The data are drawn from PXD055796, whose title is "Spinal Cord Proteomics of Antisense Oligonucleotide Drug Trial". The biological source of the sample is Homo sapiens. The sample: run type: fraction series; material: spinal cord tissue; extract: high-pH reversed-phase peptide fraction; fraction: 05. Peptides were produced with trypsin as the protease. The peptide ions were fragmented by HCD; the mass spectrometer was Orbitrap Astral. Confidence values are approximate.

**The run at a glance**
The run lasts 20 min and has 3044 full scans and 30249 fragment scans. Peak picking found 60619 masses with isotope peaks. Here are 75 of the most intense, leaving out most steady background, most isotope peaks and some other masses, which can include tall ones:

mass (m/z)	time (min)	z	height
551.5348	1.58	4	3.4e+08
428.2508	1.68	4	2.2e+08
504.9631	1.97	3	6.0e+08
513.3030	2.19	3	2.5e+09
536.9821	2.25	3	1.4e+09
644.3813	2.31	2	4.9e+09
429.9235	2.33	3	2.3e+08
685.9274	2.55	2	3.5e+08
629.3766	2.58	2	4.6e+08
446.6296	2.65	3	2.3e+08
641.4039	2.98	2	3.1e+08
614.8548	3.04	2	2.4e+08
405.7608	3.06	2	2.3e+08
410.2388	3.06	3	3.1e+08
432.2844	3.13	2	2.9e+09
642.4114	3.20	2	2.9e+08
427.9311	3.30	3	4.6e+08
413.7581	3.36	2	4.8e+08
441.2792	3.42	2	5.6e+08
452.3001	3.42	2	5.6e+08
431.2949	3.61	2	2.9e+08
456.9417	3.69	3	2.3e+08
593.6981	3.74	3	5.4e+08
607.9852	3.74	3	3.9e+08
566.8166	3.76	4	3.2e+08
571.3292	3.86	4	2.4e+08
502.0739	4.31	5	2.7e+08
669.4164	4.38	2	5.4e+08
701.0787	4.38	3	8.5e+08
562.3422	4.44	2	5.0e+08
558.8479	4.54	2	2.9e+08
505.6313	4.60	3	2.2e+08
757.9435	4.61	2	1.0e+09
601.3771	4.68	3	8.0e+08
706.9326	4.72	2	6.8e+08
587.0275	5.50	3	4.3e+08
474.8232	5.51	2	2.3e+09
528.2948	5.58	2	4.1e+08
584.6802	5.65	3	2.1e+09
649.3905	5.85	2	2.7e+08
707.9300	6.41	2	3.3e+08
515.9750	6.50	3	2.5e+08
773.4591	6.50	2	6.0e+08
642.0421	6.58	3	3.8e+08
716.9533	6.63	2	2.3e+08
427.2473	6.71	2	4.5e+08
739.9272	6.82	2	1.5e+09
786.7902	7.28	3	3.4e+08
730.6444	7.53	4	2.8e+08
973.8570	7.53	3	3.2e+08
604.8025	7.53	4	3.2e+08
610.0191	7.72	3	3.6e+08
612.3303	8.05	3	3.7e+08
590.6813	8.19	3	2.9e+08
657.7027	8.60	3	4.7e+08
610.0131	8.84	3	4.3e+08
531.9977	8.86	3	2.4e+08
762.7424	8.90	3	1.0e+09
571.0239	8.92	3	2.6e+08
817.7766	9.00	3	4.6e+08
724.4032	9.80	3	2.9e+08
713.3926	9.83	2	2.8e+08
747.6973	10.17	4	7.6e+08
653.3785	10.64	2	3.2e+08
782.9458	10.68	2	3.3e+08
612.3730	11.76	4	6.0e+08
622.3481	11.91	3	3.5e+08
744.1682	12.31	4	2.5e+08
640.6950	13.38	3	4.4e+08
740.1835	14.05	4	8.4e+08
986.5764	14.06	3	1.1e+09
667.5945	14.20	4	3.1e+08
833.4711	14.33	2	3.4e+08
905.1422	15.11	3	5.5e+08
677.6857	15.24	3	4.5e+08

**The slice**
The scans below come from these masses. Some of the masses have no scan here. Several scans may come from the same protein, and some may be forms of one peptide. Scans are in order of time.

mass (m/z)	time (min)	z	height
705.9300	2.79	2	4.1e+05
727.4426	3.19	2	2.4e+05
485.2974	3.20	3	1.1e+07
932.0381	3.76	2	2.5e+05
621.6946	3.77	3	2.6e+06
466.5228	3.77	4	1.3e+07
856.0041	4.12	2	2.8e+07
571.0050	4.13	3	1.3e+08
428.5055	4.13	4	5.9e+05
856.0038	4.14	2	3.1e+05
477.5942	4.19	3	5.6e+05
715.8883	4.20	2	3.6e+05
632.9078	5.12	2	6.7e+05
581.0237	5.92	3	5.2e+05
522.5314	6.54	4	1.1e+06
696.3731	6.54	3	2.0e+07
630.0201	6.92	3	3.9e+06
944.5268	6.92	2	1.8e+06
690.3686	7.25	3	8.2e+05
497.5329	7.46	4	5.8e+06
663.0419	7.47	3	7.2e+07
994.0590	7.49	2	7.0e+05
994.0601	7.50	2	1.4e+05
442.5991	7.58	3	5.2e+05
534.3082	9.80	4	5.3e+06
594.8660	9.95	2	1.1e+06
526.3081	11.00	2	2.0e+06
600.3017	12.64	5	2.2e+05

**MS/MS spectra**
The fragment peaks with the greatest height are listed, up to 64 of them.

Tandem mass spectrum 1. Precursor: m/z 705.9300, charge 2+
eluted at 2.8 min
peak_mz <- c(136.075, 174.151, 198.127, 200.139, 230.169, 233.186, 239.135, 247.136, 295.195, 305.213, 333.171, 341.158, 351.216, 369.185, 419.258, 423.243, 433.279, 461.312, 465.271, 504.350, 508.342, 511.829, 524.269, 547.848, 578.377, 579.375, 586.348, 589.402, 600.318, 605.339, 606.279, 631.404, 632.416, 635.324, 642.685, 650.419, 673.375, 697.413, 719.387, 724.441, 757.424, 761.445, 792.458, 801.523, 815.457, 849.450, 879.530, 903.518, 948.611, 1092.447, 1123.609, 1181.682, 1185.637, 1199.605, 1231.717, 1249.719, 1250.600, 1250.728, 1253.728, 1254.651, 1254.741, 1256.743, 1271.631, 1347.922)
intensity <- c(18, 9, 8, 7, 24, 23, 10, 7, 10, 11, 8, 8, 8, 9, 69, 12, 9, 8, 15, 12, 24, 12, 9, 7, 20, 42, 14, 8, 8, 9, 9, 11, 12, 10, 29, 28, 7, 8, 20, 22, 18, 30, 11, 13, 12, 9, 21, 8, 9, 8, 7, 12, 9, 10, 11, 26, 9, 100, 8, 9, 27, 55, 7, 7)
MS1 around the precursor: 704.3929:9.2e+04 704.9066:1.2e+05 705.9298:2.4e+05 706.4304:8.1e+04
Rank 1: (tmtpro)-NLTQAAGK(tmtpro) (confidence 0.98)
Source protein: 2-(3-amino-3-carboxypropyl)histidine synthase subunit 2 (DPH2, Q9BQC3)
Marked peaks: 508.342 y2 +GK(tmtpro); 579.375 y3 +A; 650.419 y4 +A; 879.530 y6 +TQ; 419.258 b1 +(tmtpro)-N; 761.445 b4 +LTQ; 903.518 b6 +AA; 815.457 b5-NH3; 504.350 a2; 697.413 parent-NH3^2; 305.213 intact tag

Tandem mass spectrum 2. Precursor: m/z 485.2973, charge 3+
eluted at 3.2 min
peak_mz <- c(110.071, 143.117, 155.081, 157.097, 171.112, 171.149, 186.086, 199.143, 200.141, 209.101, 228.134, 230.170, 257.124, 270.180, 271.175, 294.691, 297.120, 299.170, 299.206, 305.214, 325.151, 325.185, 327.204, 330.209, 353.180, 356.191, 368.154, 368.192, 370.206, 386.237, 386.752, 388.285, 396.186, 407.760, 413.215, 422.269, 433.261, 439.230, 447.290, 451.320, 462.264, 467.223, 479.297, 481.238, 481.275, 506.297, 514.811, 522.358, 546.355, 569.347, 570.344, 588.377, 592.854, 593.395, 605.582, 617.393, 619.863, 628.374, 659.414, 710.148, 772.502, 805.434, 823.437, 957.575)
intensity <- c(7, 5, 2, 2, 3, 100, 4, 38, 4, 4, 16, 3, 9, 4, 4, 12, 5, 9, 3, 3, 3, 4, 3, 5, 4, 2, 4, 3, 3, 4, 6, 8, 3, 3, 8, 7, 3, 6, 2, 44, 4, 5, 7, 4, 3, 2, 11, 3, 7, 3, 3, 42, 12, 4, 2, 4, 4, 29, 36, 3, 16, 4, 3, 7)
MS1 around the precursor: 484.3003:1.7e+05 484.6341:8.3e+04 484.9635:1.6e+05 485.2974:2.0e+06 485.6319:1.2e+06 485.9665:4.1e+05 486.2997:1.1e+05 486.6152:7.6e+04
Rank 1: VVAGVANALAHK(tmtpro) (confidence 0.99)
Source protein: Hemoglobin subunit beta (HBB, P68871) (or a close relative)
Marked peaks: 451.320 y1 +K(tmtpro); 588.377 y2 +H; 294.691 y2^2; 659.414 y3 +A; 330.209 y3^2; 772.502 y4 +L; 386.752 y4^2; 422.269 y5^2 +A; 957.575 y6 +N; 479.297 y6^2; 514.811 y7^2 +A; 592.854 y9^2 +GV; 628.374 y10^2 +A; 199.143 b2 +VV; 270.180 b3 +A; 327.204 b4 +G; 506.297 y7-NH3^2; 619.863 y10-NH3^2; 171.149 a2; 299.206 a4; 143.117 internal VA-CO; 157.097 internal GV; 171.112 internal VA; 186.086 internal AN; 209.101 internal AH; 228.134 internal VAG; 257.124 internal ANA; 299.170 internal NAL; 356.191 internal VANA; 370.206 internal ANAL; 110.071 imm. H; 305.214 intact tag

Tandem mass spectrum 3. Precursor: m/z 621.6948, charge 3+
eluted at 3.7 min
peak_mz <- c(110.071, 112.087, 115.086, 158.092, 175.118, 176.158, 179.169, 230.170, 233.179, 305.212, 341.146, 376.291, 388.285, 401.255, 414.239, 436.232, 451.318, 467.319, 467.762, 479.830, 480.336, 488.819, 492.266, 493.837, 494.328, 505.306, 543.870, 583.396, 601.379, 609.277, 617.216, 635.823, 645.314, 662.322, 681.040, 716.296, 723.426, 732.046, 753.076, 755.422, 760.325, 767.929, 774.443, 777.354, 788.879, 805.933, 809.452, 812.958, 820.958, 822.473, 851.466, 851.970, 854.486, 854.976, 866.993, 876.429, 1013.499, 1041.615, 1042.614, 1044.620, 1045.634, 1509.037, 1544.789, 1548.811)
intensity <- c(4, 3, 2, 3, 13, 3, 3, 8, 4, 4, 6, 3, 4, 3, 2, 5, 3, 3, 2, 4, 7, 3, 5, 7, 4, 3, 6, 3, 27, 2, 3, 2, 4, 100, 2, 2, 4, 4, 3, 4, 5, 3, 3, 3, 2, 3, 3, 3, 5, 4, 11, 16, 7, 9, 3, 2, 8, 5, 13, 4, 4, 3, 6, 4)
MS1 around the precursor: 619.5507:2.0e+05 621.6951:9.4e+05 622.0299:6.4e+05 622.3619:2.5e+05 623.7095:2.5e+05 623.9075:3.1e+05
Rank 1: (tmtpro)-K(tmtpro)LHVDPENFR (confidence 0.99)
Source protein: Hemoglobin subunit beta (HBB, P68871) (or a close relative)
Marked peaks: 175.118 y1 +R; 436.232 y3 +NF; 662.322 y5 +PE; 777.354 y6 +D; 876.429 y7 +V; 1013.499 y8 +H; 494.328 b3^2 +(tmtpro)-K(tmtpro)LH; 543.870 b4^2 +V; 601.379 b5^2 +D; 158.092 y1-NH3; 760.325 y6-NH3; 341.146 internal PEN; 110.071 imm. H; 112.087 imm. R-NH3; 305.212 intact tag

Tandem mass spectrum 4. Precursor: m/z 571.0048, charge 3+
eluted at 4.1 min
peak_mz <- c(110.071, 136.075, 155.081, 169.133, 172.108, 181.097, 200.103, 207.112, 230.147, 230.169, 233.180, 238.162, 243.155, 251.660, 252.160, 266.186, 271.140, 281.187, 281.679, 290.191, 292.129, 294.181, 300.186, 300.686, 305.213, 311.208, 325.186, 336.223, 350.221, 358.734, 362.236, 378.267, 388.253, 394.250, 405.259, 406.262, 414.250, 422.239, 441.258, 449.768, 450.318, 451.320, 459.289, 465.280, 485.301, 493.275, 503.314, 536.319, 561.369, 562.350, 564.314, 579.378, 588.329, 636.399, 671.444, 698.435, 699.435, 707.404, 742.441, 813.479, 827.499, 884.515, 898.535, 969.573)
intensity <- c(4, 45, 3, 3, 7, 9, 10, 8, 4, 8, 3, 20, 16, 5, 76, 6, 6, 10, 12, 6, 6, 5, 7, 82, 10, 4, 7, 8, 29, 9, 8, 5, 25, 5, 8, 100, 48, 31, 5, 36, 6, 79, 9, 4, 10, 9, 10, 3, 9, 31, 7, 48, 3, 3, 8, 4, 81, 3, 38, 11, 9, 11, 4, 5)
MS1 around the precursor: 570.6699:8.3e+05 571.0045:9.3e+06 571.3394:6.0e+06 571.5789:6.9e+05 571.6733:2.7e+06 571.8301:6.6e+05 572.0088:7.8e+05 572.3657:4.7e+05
Rank 1: (tmtpro)-TPPVQAAYQK(tmtpro) (confidence 0.99)
Source protein: Hemoglobin subunit beta (HBB, P68871) (or a close relative)
Marked peaks: 451.320 y1 +K(tmtpro); 579.378 y2 +Q; 290.191 y2^2; 742.441 y3 +Y; 813.479 y4 +A; 884.515 y5 +A; 406.262 b1 +(tmtpro)-T; 503.314 b2 +P; 699.435 b4 +PV; 827.499 b5 +Q; 898.535 b6 +A; 969.573 b7 +A; 561.369 y2-H2O; 562.350 y2-NH3; 281.679 y2-NH3^2; 485.301 b2-H2O; 378.267 a1; 671.444 a4; 172.108 internal QA-CO; 200.103 internal QA; 271.140 internal QAA; 292.129 internal YQ; 294.181 internal PPV; 325.186 internal PVQ; 422.239 internal PPVQ; 493.275 internal PPVQA; 564.314 internal PPVQAA; 136.075 imm. Y; 305.213 intact tag

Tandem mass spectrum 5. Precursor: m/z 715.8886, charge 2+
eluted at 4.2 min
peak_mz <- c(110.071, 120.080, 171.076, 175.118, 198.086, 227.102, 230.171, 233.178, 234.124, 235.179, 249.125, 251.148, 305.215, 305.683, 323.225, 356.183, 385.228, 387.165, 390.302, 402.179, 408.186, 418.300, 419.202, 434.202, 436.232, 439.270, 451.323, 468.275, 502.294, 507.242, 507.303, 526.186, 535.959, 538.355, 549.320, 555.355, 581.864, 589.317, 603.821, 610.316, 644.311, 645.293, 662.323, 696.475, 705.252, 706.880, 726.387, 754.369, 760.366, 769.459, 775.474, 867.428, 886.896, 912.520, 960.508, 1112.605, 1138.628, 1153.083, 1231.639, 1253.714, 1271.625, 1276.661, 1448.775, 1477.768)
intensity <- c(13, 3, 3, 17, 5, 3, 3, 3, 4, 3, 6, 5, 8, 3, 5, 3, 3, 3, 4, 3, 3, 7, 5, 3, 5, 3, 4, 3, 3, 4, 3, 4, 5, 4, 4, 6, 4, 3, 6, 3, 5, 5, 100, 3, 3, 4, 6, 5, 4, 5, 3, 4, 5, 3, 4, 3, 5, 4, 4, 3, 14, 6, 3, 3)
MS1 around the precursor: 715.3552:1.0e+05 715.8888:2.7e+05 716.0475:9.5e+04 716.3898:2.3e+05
Relative to scan 3, the neutral mass is about 432.30 Da lighter. The peaks in common include scan 3's y1, y3 and y5. Moved by the same mass, divided by the ion's charge: scan 3's b5^2 to 385.228 (b4^2 here).
Rank 1: (tmtpro)-LHVDPENFR (confidence 0.95)
Source protein: Hemoglobin subunit beta (HBB, P68871) (or a close relative)
Marked peaks: 175.118 y1 +R; 436.232 y3 +NF; 662.323 y5 +PE; 507.242 y8^2 +HVD; 418.300 b1 +(tmtpro)-L; 555.355 b2 +H; 769.459 b4 +VD; 385.228 b4^2; 419.202 y3-NH3; 644.311 y5-H2O; 645.293 y5-NH3; 390.302 a1; 706.880 parent-H2O^2; 227.102 internal PE; 110.071 imm. H; 120.080 imm. F; 305.215 intact tag

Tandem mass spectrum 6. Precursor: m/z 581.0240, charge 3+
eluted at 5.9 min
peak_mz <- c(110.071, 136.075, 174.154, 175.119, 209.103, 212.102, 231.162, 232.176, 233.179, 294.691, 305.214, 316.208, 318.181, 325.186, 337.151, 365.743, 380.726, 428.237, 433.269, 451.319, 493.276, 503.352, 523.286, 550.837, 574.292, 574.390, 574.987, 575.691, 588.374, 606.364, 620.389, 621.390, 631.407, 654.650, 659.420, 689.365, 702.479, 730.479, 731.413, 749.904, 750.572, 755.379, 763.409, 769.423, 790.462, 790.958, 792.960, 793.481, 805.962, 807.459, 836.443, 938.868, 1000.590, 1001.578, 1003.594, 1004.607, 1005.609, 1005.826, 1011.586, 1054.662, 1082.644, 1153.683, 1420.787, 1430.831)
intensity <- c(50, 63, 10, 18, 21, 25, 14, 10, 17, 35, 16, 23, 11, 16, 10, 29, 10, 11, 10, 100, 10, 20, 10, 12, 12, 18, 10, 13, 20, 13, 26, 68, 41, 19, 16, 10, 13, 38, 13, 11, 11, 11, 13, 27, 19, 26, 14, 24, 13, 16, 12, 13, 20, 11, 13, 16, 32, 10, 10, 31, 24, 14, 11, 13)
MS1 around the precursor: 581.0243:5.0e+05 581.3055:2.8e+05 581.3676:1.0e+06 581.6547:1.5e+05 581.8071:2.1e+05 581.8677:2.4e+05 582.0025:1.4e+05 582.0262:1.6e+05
Relative to scan 2, the neutral mass is about 287.18 Da heavier. The peaks in common include scan 2's y1, y2, y2^2 and y3.
Rank 1: (tmtpro)-VVAGVAN(-nh3)ALAHK(tmtpro) (confidence 0.70)
Source protein: Hemoglobin subunit beta (HBB, P68871) (or a close relative), if the peptide is right
Marked peaks: 451.319 y1 +K(tmtpro); 588.374 y2 +H; 294.691 y2^2; 659.420 y3 +A; 1011.586 y7; 503.352 b2 +(tmtpro)-VV; 574.390 b3 +A; 631.407 b4 +G; 730.479 b5 +V; 1082.644 b9; 1153.683 b10 +A; 702.479 a5; 110.071 imm. H; 305.214 intact tag

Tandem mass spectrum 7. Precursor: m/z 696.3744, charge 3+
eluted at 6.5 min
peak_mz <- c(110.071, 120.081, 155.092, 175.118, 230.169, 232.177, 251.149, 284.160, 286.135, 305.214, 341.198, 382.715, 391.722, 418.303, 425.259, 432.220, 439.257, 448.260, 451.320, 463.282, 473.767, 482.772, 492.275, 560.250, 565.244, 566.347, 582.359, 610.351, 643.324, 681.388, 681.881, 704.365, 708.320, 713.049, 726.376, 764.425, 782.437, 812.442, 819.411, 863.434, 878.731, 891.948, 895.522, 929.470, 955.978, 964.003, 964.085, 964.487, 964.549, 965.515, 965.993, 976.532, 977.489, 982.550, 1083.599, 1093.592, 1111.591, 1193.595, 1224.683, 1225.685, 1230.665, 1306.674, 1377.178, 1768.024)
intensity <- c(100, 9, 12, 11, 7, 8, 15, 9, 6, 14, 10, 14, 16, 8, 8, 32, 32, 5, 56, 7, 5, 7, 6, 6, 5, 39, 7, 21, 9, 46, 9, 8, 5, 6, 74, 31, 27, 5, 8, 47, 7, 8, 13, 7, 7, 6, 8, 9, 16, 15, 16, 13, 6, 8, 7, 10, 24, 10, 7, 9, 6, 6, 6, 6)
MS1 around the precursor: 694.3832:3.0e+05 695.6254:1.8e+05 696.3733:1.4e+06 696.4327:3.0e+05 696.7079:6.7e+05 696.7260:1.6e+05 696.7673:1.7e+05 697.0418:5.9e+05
Rank 1: (tmtpro)-GTFATLSELHC(cam)DK(tmtpro) (confidence 0.99)
Source protein: Hemoglobin subunit beta (HBB, P68871) (or a close relative)
Marked peaks: 451.320 y1 +K(tmtpro); 566.347 y2 +D; 726.376 y3 +C(cam); 863.434 y4 +H; 432.220 y4^2; 463.282 b2 +(tmtpro)-GT; 610.351 b3 +F; 681.388 b4 +A; 782.437 b5 +T; 895.522 b6 +L; 982.550 b7 +S; 1111.591 b8 +E; 1224.683 b9 +L; 764.425 b5-H2O; 964.549 b7-H2O; 1093.592 b8-H2O; 582.359 a3; 1083.599 a8; 251.149 internal LH; 110.071 imm. H; 120.081 imm. F; 305.214 intact tag; 1225.685 b9 M+1

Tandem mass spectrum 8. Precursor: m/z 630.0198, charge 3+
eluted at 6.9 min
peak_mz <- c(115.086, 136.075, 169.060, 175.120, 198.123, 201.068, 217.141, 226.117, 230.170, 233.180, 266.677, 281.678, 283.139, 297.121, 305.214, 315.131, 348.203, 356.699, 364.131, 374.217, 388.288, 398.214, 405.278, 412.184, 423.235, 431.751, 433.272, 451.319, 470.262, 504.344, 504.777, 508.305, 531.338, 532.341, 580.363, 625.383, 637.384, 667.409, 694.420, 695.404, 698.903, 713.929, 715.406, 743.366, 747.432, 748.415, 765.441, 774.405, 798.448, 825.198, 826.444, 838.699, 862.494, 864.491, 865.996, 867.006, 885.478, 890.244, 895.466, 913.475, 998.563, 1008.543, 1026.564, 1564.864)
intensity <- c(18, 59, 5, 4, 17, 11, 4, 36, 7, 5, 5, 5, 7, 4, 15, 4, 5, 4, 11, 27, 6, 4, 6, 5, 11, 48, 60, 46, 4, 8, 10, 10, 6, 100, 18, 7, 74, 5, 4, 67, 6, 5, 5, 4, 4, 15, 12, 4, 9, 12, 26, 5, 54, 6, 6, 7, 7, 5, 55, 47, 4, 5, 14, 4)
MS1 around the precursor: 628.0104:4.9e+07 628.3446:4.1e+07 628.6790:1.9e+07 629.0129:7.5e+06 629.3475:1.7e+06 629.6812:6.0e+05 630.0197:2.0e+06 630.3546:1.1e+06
Rank 1: (tmtpro)-QVYMSLPQGEK(tmtpro) (confidence 0.99)
Source protein: Glutamine synthetase (GLUL, P15104)
Marked peaks: 451.319 y1 +K(tmtpro); 580.363 y2 +E; 637.384 y3 +G; 765.441 y4 +Q; 862.494 y5 +P; 431.751 y5^2; 433.272 b1 +(tmtpro)-Q; 532.341 b2 +V; 695.404 b3 +Y; 826.444 b4 +M; 913.475 b5 +S; 1026.564 b6 +L; 281.678 y2-H2O^2; 747.432 y4-H2O; 748.415 y4-NH3; 374.217 y4-H2O^2; 423.235 y5-NH3^2; 895.466 b5-H2O; 1008.543 b6-H2O; 405.278 a1; 504.344 a2; 667.409 a3; 798.448 a4; 885.478 a5; 998.563 a6; 198.123 internal PQ-CO; 226.117 internal PQ; 283.139 internal PQG; 297.121 internal QGE-H2O; 315.131 internal QGE; 412.184 internal PQGE; 136.075 imm. Y; 305.214 intact tag

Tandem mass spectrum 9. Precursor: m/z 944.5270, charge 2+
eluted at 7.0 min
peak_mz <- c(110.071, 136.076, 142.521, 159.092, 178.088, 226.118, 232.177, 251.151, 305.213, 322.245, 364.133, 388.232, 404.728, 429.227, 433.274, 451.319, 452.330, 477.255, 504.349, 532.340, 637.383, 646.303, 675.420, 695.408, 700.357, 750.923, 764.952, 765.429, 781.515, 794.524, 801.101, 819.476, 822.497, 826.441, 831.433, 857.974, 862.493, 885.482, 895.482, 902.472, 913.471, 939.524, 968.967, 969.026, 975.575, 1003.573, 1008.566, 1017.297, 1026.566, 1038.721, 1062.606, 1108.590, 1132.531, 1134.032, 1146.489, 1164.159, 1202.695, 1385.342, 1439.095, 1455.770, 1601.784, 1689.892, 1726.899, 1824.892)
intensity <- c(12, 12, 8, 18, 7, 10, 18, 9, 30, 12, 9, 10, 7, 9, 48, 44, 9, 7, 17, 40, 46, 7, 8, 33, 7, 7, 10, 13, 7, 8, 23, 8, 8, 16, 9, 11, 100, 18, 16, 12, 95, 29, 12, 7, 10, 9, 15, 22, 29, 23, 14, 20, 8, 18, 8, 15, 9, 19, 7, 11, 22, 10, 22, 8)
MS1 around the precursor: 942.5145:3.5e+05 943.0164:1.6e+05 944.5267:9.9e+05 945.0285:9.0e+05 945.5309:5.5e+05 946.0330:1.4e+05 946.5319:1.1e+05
Same neutral mass as scan 8, in a different charge state and at about the same time. The peaks in common include that scan's b3, b4, b5, b6, y1, y3, y4 and y5.
Rank 1: (tmtpro)-QVYMSLPQGEK(tmtpro) (confidence 0.99)
Source protein: Glutamine synthetase (GLUL, P15104)
Marked peaks: 451.319 y1 +K(tmtpro); 637.383 y3 +GE; 765.429 y4 +Q; 862.493 y5 +P; 975.575 y6 +L; 1062.606 y7 +S; 1455.770 y10 +VYM; 433.274 b1 +(tmtpro)-Q; 532.340 b2 +V; 695.408 b3 +Y; 826.441 b4 +M; 913.471 b5 +S; 1026.566 b6 +L; 504.349 a2; 885.482 a5; 226.118 internal PQ; 136.076 imm. Y; 305.213 intact tag

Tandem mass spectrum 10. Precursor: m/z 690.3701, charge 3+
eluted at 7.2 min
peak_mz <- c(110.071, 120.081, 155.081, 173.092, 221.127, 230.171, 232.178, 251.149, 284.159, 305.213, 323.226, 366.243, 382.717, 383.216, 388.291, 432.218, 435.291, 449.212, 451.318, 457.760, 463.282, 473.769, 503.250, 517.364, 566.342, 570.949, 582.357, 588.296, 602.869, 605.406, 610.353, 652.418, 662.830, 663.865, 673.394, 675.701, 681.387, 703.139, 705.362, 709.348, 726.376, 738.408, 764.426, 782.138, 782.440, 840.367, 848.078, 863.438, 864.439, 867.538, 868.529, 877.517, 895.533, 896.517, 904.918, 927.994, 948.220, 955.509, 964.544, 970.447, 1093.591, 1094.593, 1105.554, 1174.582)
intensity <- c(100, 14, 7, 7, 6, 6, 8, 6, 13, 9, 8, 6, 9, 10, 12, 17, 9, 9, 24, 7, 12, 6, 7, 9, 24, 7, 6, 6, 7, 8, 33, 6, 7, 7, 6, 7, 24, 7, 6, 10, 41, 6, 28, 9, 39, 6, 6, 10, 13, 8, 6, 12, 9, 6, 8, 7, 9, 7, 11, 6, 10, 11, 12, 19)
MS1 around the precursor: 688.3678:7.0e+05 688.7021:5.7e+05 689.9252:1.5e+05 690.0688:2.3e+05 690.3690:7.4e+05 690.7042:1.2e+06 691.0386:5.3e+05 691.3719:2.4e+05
Relative to scan 7, the neutral mass is about 18.01 Da lighter. Shared peaks include scan 7's b4, b5, b6, y1, y2, y3, y4 and y4^2. Shifted by that mass: that scan's b7 to 964.544, b8 to 1093.591.
Rank 1: (tmtpro)-GTFATLS(-h2o)ELHC(cam)DK(tmtpro) (confidence 0.75); (tmtpro)-GTFATLSE(-h2o)LHC(cam)DK(tmtpro) (confidence 0.10)
Same sequence; the site is what is uncertain.
Source protein: Hemoglobin subunit beta (HBB, P68871) (or a close relative)
Marked peaks for the leading candidate: 451.318 y1 +K(tmtpro); 566.342 y2 +D; 726.376 y3 +C(cam); 863.438 y4 +H; 432.218 y4^2; 1105.554 y6 +EL; 1174.582 y7 +S(-h2o); 463.282 b2 +(tmtpro)-GT; 610.353 b3 +F; 681.387 b4 +A; 782.440 b5 +T; 895.533 b6 +L; 964.544 b7 +S(-h2o); 1093.591 b8 +E; 709.348 y3-NH3; 764.426 b5-H2O; 877.517 b6-H2O; 435.291 a2; 582.357 a3; 155.081 internal AT-H2O; 173.092 internal AT; 251.149 internal LH; 284.159 internal TLS(-h2o); 449.212 internal S(-h2o)ELH; 110.071 imm. H; 120.081 imm. F; 305.213 intact tag; 1094.593 b8 M+1

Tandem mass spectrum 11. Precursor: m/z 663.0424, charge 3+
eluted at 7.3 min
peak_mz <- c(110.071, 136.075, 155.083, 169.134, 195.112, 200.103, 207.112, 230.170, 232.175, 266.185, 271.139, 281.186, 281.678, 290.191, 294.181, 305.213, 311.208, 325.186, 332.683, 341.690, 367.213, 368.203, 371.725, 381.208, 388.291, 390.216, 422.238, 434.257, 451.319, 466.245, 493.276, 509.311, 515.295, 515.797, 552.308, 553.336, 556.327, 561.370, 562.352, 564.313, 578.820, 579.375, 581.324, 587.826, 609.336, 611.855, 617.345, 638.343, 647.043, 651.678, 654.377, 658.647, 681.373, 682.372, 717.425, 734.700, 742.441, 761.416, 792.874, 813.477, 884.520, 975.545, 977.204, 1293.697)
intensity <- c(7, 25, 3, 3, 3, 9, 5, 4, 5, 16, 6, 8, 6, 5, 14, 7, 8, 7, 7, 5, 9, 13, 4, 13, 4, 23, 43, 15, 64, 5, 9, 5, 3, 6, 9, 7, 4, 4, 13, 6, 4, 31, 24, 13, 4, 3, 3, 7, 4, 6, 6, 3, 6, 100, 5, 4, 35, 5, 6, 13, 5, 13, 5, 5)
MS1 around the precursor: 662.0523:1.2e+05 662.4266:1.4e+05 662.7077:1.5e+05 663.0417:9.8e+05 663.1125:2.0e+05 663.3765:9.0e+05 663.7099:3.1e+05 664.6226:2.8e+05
Against scan 4, this peptide measures about 276.11 Da heavier. The peaks in common include scan 4's y1, y2, y2^2, y3, y4 and y5. Shifted by that mass: scan 4's b1 to 682.372 (b3 here), b4 to 975.545 (b6 here).
Rank 1: (tmtpro)-EFTPPVQAAYQK(tmtpro) (confidence 0.99)
Source protein: Hemoglobin subunit beta (HBB, P68871) (or a close relative)
Marked peaks: 451.319 y1 +K(tmtpro); 579.375 y2 +Q; 290.191 y2^2; 742.441 y3 +Y; 371.725 y3^2; 813.477 y4 +A; 884.520 y5 +A; 556.327 y7^2 +VQ; 434.257 b1 +(tmtpro)-E; 581.324 b2 +F; 682.372 b3 +T; 975.545 b6 +PPV; 561.370 y2-H2O; 562.352 y2-NH3; 281.678 y2-NH3^2; 761.416 b4-H2O; 654.377 a3; 195.112 internal PP; 200.103 internal QA; 271.139 internal QAA; 294.181 internal PPV; 325.186 internal PVQ; 422.238 internal PPVQ; 493.276 internal PPVQA; 564.313 internal PPVQAA; 136.075 imm. Y; 305.213 intact tag

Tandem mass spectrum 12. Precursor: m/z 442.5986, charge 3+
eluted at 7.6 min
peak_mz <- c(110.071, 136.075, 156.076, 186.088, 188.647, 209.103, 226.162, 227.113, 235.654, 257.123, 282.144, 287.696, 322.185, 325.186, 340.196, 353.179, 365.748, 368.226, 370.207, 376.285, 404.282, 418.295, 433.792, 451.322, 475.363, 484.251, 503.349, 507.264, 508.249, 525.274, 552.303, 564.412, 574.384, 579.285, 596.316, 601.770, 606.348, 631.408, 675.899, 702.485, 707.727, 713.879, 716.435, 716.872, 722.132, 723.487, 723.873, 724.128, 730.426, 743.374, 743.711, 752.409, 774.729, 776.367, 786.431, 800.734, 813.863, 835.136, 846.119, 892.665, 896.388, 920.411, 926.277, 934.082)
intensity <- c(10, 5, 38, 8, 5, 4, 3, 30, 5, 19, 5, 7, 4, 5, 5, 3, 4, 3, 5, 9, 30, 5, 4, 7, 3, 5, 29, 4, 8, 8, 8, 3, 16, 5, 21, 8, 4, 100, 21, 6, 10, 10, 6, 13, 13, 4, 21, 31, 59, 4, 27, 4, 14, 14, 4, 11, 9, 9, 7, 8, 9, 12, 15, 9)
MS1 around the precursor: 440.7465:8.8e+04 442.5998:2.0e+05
Rank 1: (tmtpro)-VVAGVANALAH (confidence 0.99)
Source protein: Hemoglobin subunit beta (HBB, P68871) (or a close relative)
Marked peaks: 156.076 y1 +H; 227.113 y2 +A; 340.196 y3 +L; 525.274 y5 +NA; 596.316 y6 +A; 752.409 y8 +GV; 404.282 b1 +(tmtpro)-V; 503.349 b2 +V; 574.384 b3 +A; 631.408 b4 +G; 209.103 y2-H2O; 322.185 y3-H2O; 508.249 y5-NH3; 579.285 y6-NH3; 376.285 a1; 257.123 internal ANA; 370.207 internal ANAL; 110.071 imm. H

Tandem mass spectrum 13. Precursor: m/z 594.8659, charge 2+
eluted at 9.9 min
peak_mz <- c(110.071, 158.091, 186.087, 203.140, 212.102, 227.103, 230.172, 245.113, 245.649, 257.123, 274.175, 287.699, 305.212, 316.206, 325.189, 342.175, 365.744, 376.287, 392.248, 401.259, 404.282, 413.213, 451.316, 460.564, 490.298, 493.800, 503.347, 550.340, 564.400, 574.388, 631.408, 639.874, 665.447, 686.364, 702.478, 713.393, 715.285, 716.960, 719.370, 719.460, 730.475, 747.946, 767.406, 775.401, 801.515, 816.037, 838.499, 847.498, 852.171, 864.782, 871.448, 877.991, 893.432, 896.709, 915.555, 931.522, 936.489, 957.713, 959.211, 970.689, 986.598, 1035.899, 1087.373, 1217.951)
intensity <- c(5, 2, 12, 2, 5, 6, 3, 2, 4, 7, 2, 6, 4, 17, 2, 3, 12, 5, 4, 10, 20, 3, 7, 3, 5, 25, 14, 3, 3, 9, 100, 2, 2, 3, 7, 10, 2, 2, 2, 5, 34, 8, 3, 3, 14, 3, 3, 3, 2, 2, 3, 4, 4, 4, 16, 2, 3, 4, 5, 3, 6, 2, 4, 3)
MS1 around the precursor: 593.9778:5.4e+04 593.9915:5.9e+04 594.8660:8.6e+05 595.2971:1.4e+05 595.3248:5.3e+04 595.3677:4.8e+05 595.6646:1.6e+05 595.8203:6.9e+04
Compared with scan 12, this peptide measures about 137.06 Da lighter. The peaks in common include scan 12's b1, b2, b3 and b4. Moved by the same mass: scan 12's y3 to 203.140 (y2 here).
Rank 1: (tmtpro)-VVAGVANALA (confidence 0.99)
Source protein: Hemoglobin subunit beta (HBB, P68871) (or a close relative)
Marked peaks: 203.140 y2 +LA; 274.175 y3 +A; 404.282 b1 +(tmtpro)-V; 503.347 b2 +V; 574.388 b3 +A; 631.408 b4 +G; 730.475 b5 +V; 801.515 b6 +A; 915.555 b7 +N; 986.598 b8 +A; 376.287 a1; 702.478 a5; 158.091 internal AN-CO; 186.087 internal AN; 257.123 internal ANA; 342.175 internal GVAN; 305.212 intact tag

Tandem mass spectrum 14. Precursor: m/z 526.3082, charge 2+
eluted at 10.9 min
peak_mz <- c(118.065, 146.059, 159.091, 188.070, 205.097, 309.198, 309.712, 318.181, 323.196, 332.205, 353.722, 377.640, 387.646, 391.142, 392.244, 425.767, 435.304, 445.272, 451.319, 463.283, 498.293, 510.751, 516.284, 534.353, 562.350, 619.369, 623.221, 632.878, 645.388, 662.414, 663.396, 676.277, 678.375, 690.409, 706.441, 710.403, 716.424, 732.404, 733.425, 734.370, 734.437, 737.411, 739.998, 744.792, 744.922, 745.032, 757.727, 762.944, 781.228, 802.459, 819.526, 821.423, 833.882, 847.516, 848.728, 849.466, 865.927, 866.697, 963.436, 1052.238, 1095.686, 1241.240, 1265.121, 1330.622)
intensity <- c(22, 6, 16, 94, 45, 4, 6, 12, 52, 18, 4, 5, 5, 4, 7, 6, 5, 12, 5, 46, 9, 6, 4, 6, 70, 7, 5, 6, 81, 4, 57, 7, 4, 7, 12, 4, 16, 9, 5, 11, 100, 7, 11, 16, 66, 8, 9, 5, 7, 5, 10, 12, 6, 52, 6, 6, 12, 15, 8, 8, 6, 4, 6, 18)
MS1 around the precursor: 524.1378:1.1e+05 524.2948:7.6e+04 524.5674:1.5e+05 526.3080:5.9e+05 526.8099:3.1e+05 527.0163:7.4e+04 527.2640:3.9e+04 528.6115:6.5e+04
Rank 1: (tmtpro)-SAVTALW (confidence 0.99)
Source protein: Hemoglobin subunit beta (HBB, P68871) (or a close relative)
Marked peaks: 205.097 y1 +W; 318.181 y2 +L; 392.244 b1 +(tmtpro)-S; 463.283 b2 +A; 562.350 b3 +V; 663.396 b4 +T; 734.437 b5 +A; 847.516 b6 +L; 445.272 b2-H2O; 645.388 b4-H2O; 716.424 b5-H2O; 534.353 a3; 706.441 a5; 819.526 a6; 159.091 imm. W

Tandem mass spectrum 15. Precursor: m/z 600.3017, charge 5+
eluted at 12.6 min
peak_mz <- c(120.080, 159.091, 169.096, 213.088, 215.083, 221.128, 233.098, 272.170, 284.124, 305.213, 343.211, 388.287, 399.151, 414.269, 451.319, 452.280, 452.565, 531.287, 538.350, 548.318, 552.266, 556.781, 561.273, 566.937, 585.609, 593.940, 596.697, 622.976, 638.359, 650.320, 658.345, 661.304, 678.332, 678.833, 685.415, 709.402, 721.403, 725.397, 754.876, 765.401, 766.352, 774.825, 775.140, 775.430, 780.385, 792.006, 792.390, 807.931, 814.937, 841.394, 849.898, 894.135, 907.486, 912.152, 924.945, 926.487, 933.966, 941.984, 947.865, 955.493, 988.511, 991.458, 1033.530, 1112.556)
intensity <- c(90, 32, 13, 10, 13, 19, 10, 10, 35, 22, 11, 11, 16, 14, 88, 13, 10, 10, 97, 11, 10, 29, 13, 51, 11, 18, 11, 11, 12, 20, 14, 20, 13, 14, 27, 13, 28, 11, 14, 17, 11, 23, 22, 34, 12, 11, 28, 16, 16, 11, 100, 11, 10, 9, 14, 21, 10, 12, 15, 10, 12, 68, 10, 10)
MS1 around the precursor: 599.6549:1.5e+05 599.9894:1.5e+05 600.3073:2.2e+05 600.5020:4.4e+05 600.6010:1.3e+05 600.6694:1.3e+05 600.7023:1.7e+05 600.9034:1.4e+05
Rank 1: (tmtpro)-FWAHEHWGLDDPADVMTFSK(tmtpro) (confidence 0.99)
Source protein: 4-aminobutyrate aminotransferase, mitochondrial (ABAT, P80404)
Marked peaks: 451.319 y1 +K(tmtpro); 538.350 y2 +S; 685.415 y3 +F; 343.211 y3^2; 452.280 b1 +(tmtpro)-F; 638.359 b2 +W; 709.402 b3 +A; 1112.556 b6 +HEH; 556.781 b6^2; 678.332 b8^2 +WG; 792.390 b10^2 +LD; 849.898 b11^2 +D; 566.937 b11^3; 622.976 b13^3 +PA; 991.458 b14^2 +D; 661.304 b14^3; 924.945 b13-H2O^2; 596.697 parent-H2O^5; 169.096 internal PA; 213.088 internal DP; 284.124 internal DPA; 399.151 internal DDPA; 120.080 imm. F; 159.091 imm. W; 305.213 intact tag; 678.833 b8^2 M+1

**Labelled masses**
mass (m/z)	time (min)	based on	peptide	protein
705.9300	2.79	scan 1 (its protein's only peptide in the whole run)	(tmtpro)-NLTQAAGK(tmtpro)	DPH2 (rests on one peptide)
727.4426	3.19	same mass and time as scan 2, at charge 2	VVAGVANALAHK(tmtpro)	HBB (or a close relative)
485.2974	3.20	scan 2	VVAGVANALAHK(tmtpro)	HBB (or a close relative)
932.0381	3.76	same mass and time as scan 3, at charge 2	(tmtpro)-K(tmtpro)LHVDPENFR	HBB (or a close relative)
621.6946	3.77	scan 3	(tmtpro)-K(tmtpro)LHVDPENFR	HBB (or a close relative)
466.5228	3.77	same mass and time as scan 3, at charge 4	(tmtpro)-K(tmtpro)LHVDPENFR	HBB (or a close relative)
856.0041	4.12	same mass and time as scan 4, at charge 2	(tmtpro)-TPPVQAAYQK(tmtpro)	HBB (or a close relative)
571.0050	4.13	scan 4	(tmtpro)-TPPVQAAYQK(tmtpro)	HBB (or a close relative)
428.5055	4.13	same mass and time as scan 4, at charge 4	(tmtpro)-TPPVQAAYQK(tmtpro)	HBB (or a close relative)
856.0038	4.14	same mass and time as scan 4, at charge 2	(tmtpro)-TPPVQAAYQK(tmtpro)	HBB (or a close relative)
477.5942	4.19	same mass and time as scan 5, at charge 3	(tmtpro)-LHVDPENFR	HBB (or a close relative)
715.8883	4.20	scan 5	(tmtpro)-LHVDPENFR	HBB (or a close relative)
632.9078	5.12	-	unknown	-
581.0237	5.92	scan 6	(tmtpro)-VVAGVAN(-nh3)ALAHK(tmtpro) (uncertain)	HBB (or a close relative), if the peptide is right
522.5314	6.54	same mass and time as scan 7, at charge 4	(tmtpro)-GTFATLSELHC(cam)DK(tmtpro)	HBB (or a close relative)
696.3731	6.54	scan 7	(tmtpro)-GTFATLSELHC(cam)DK(tmtpro)	HBB (or a close relative)
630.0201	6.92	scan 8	(tmtpro)-QVYMSLPQGEK(tmtpro)	GLUL
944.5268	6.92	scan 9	(tmtpro)-QVYMSLPQGEK(tmtpro)	GLUL
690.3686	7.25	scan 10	(tmtpro)-GTFATLS(-h2o)ELHC(cam)DK(tmtpro) (site uncertain)	HBB (or a close relative)
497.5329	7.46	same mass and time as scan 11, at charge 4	(tmtpro)-EFTPPVQAAYQK(tmtpro)	HBB (or a close relative)
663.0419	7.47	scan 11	(tmtpro)-EFTPPVQAAYQK(tmtpro)	HBB (or a close relative)
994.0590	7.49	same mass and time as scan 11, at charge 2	(tmtpro)-EFTPPVQAAYQK(tmtpro)	HBB (or a close relative)
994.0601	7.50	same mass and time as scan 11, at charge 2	(tmtpro)-EFTPPVQAAYQK(tmtpro)	HBB (or a close relative)
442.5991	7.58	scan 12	(tmtpro)-VVAGVANALAH	HBB (or a close relative)
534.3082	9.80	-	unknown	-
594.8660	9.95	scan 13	(tmtpro)-VVAGVANALA	HBB (or a close relative)
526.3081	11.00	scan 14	(tmtpro)-SAVTALW	HBB (or a close relative)
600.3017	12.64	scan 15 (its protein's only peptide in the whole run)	(tmtpro)-FWAHEHWGLDDPADVMTFSK(tmtpro)	ABAT (rests on one peptide)

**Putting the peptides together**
- Scans 2, 3, 4, 5, 7, 10, 11, 12, 13 and 14: 9 peptides of Hemoglobin subunit beta (HBB, P68871). These scans cover residues 10-16, 84-105 and 122-145 of its 147 residues. 5 of the peptides could also come from a close relative. Scan 6 may belong here too.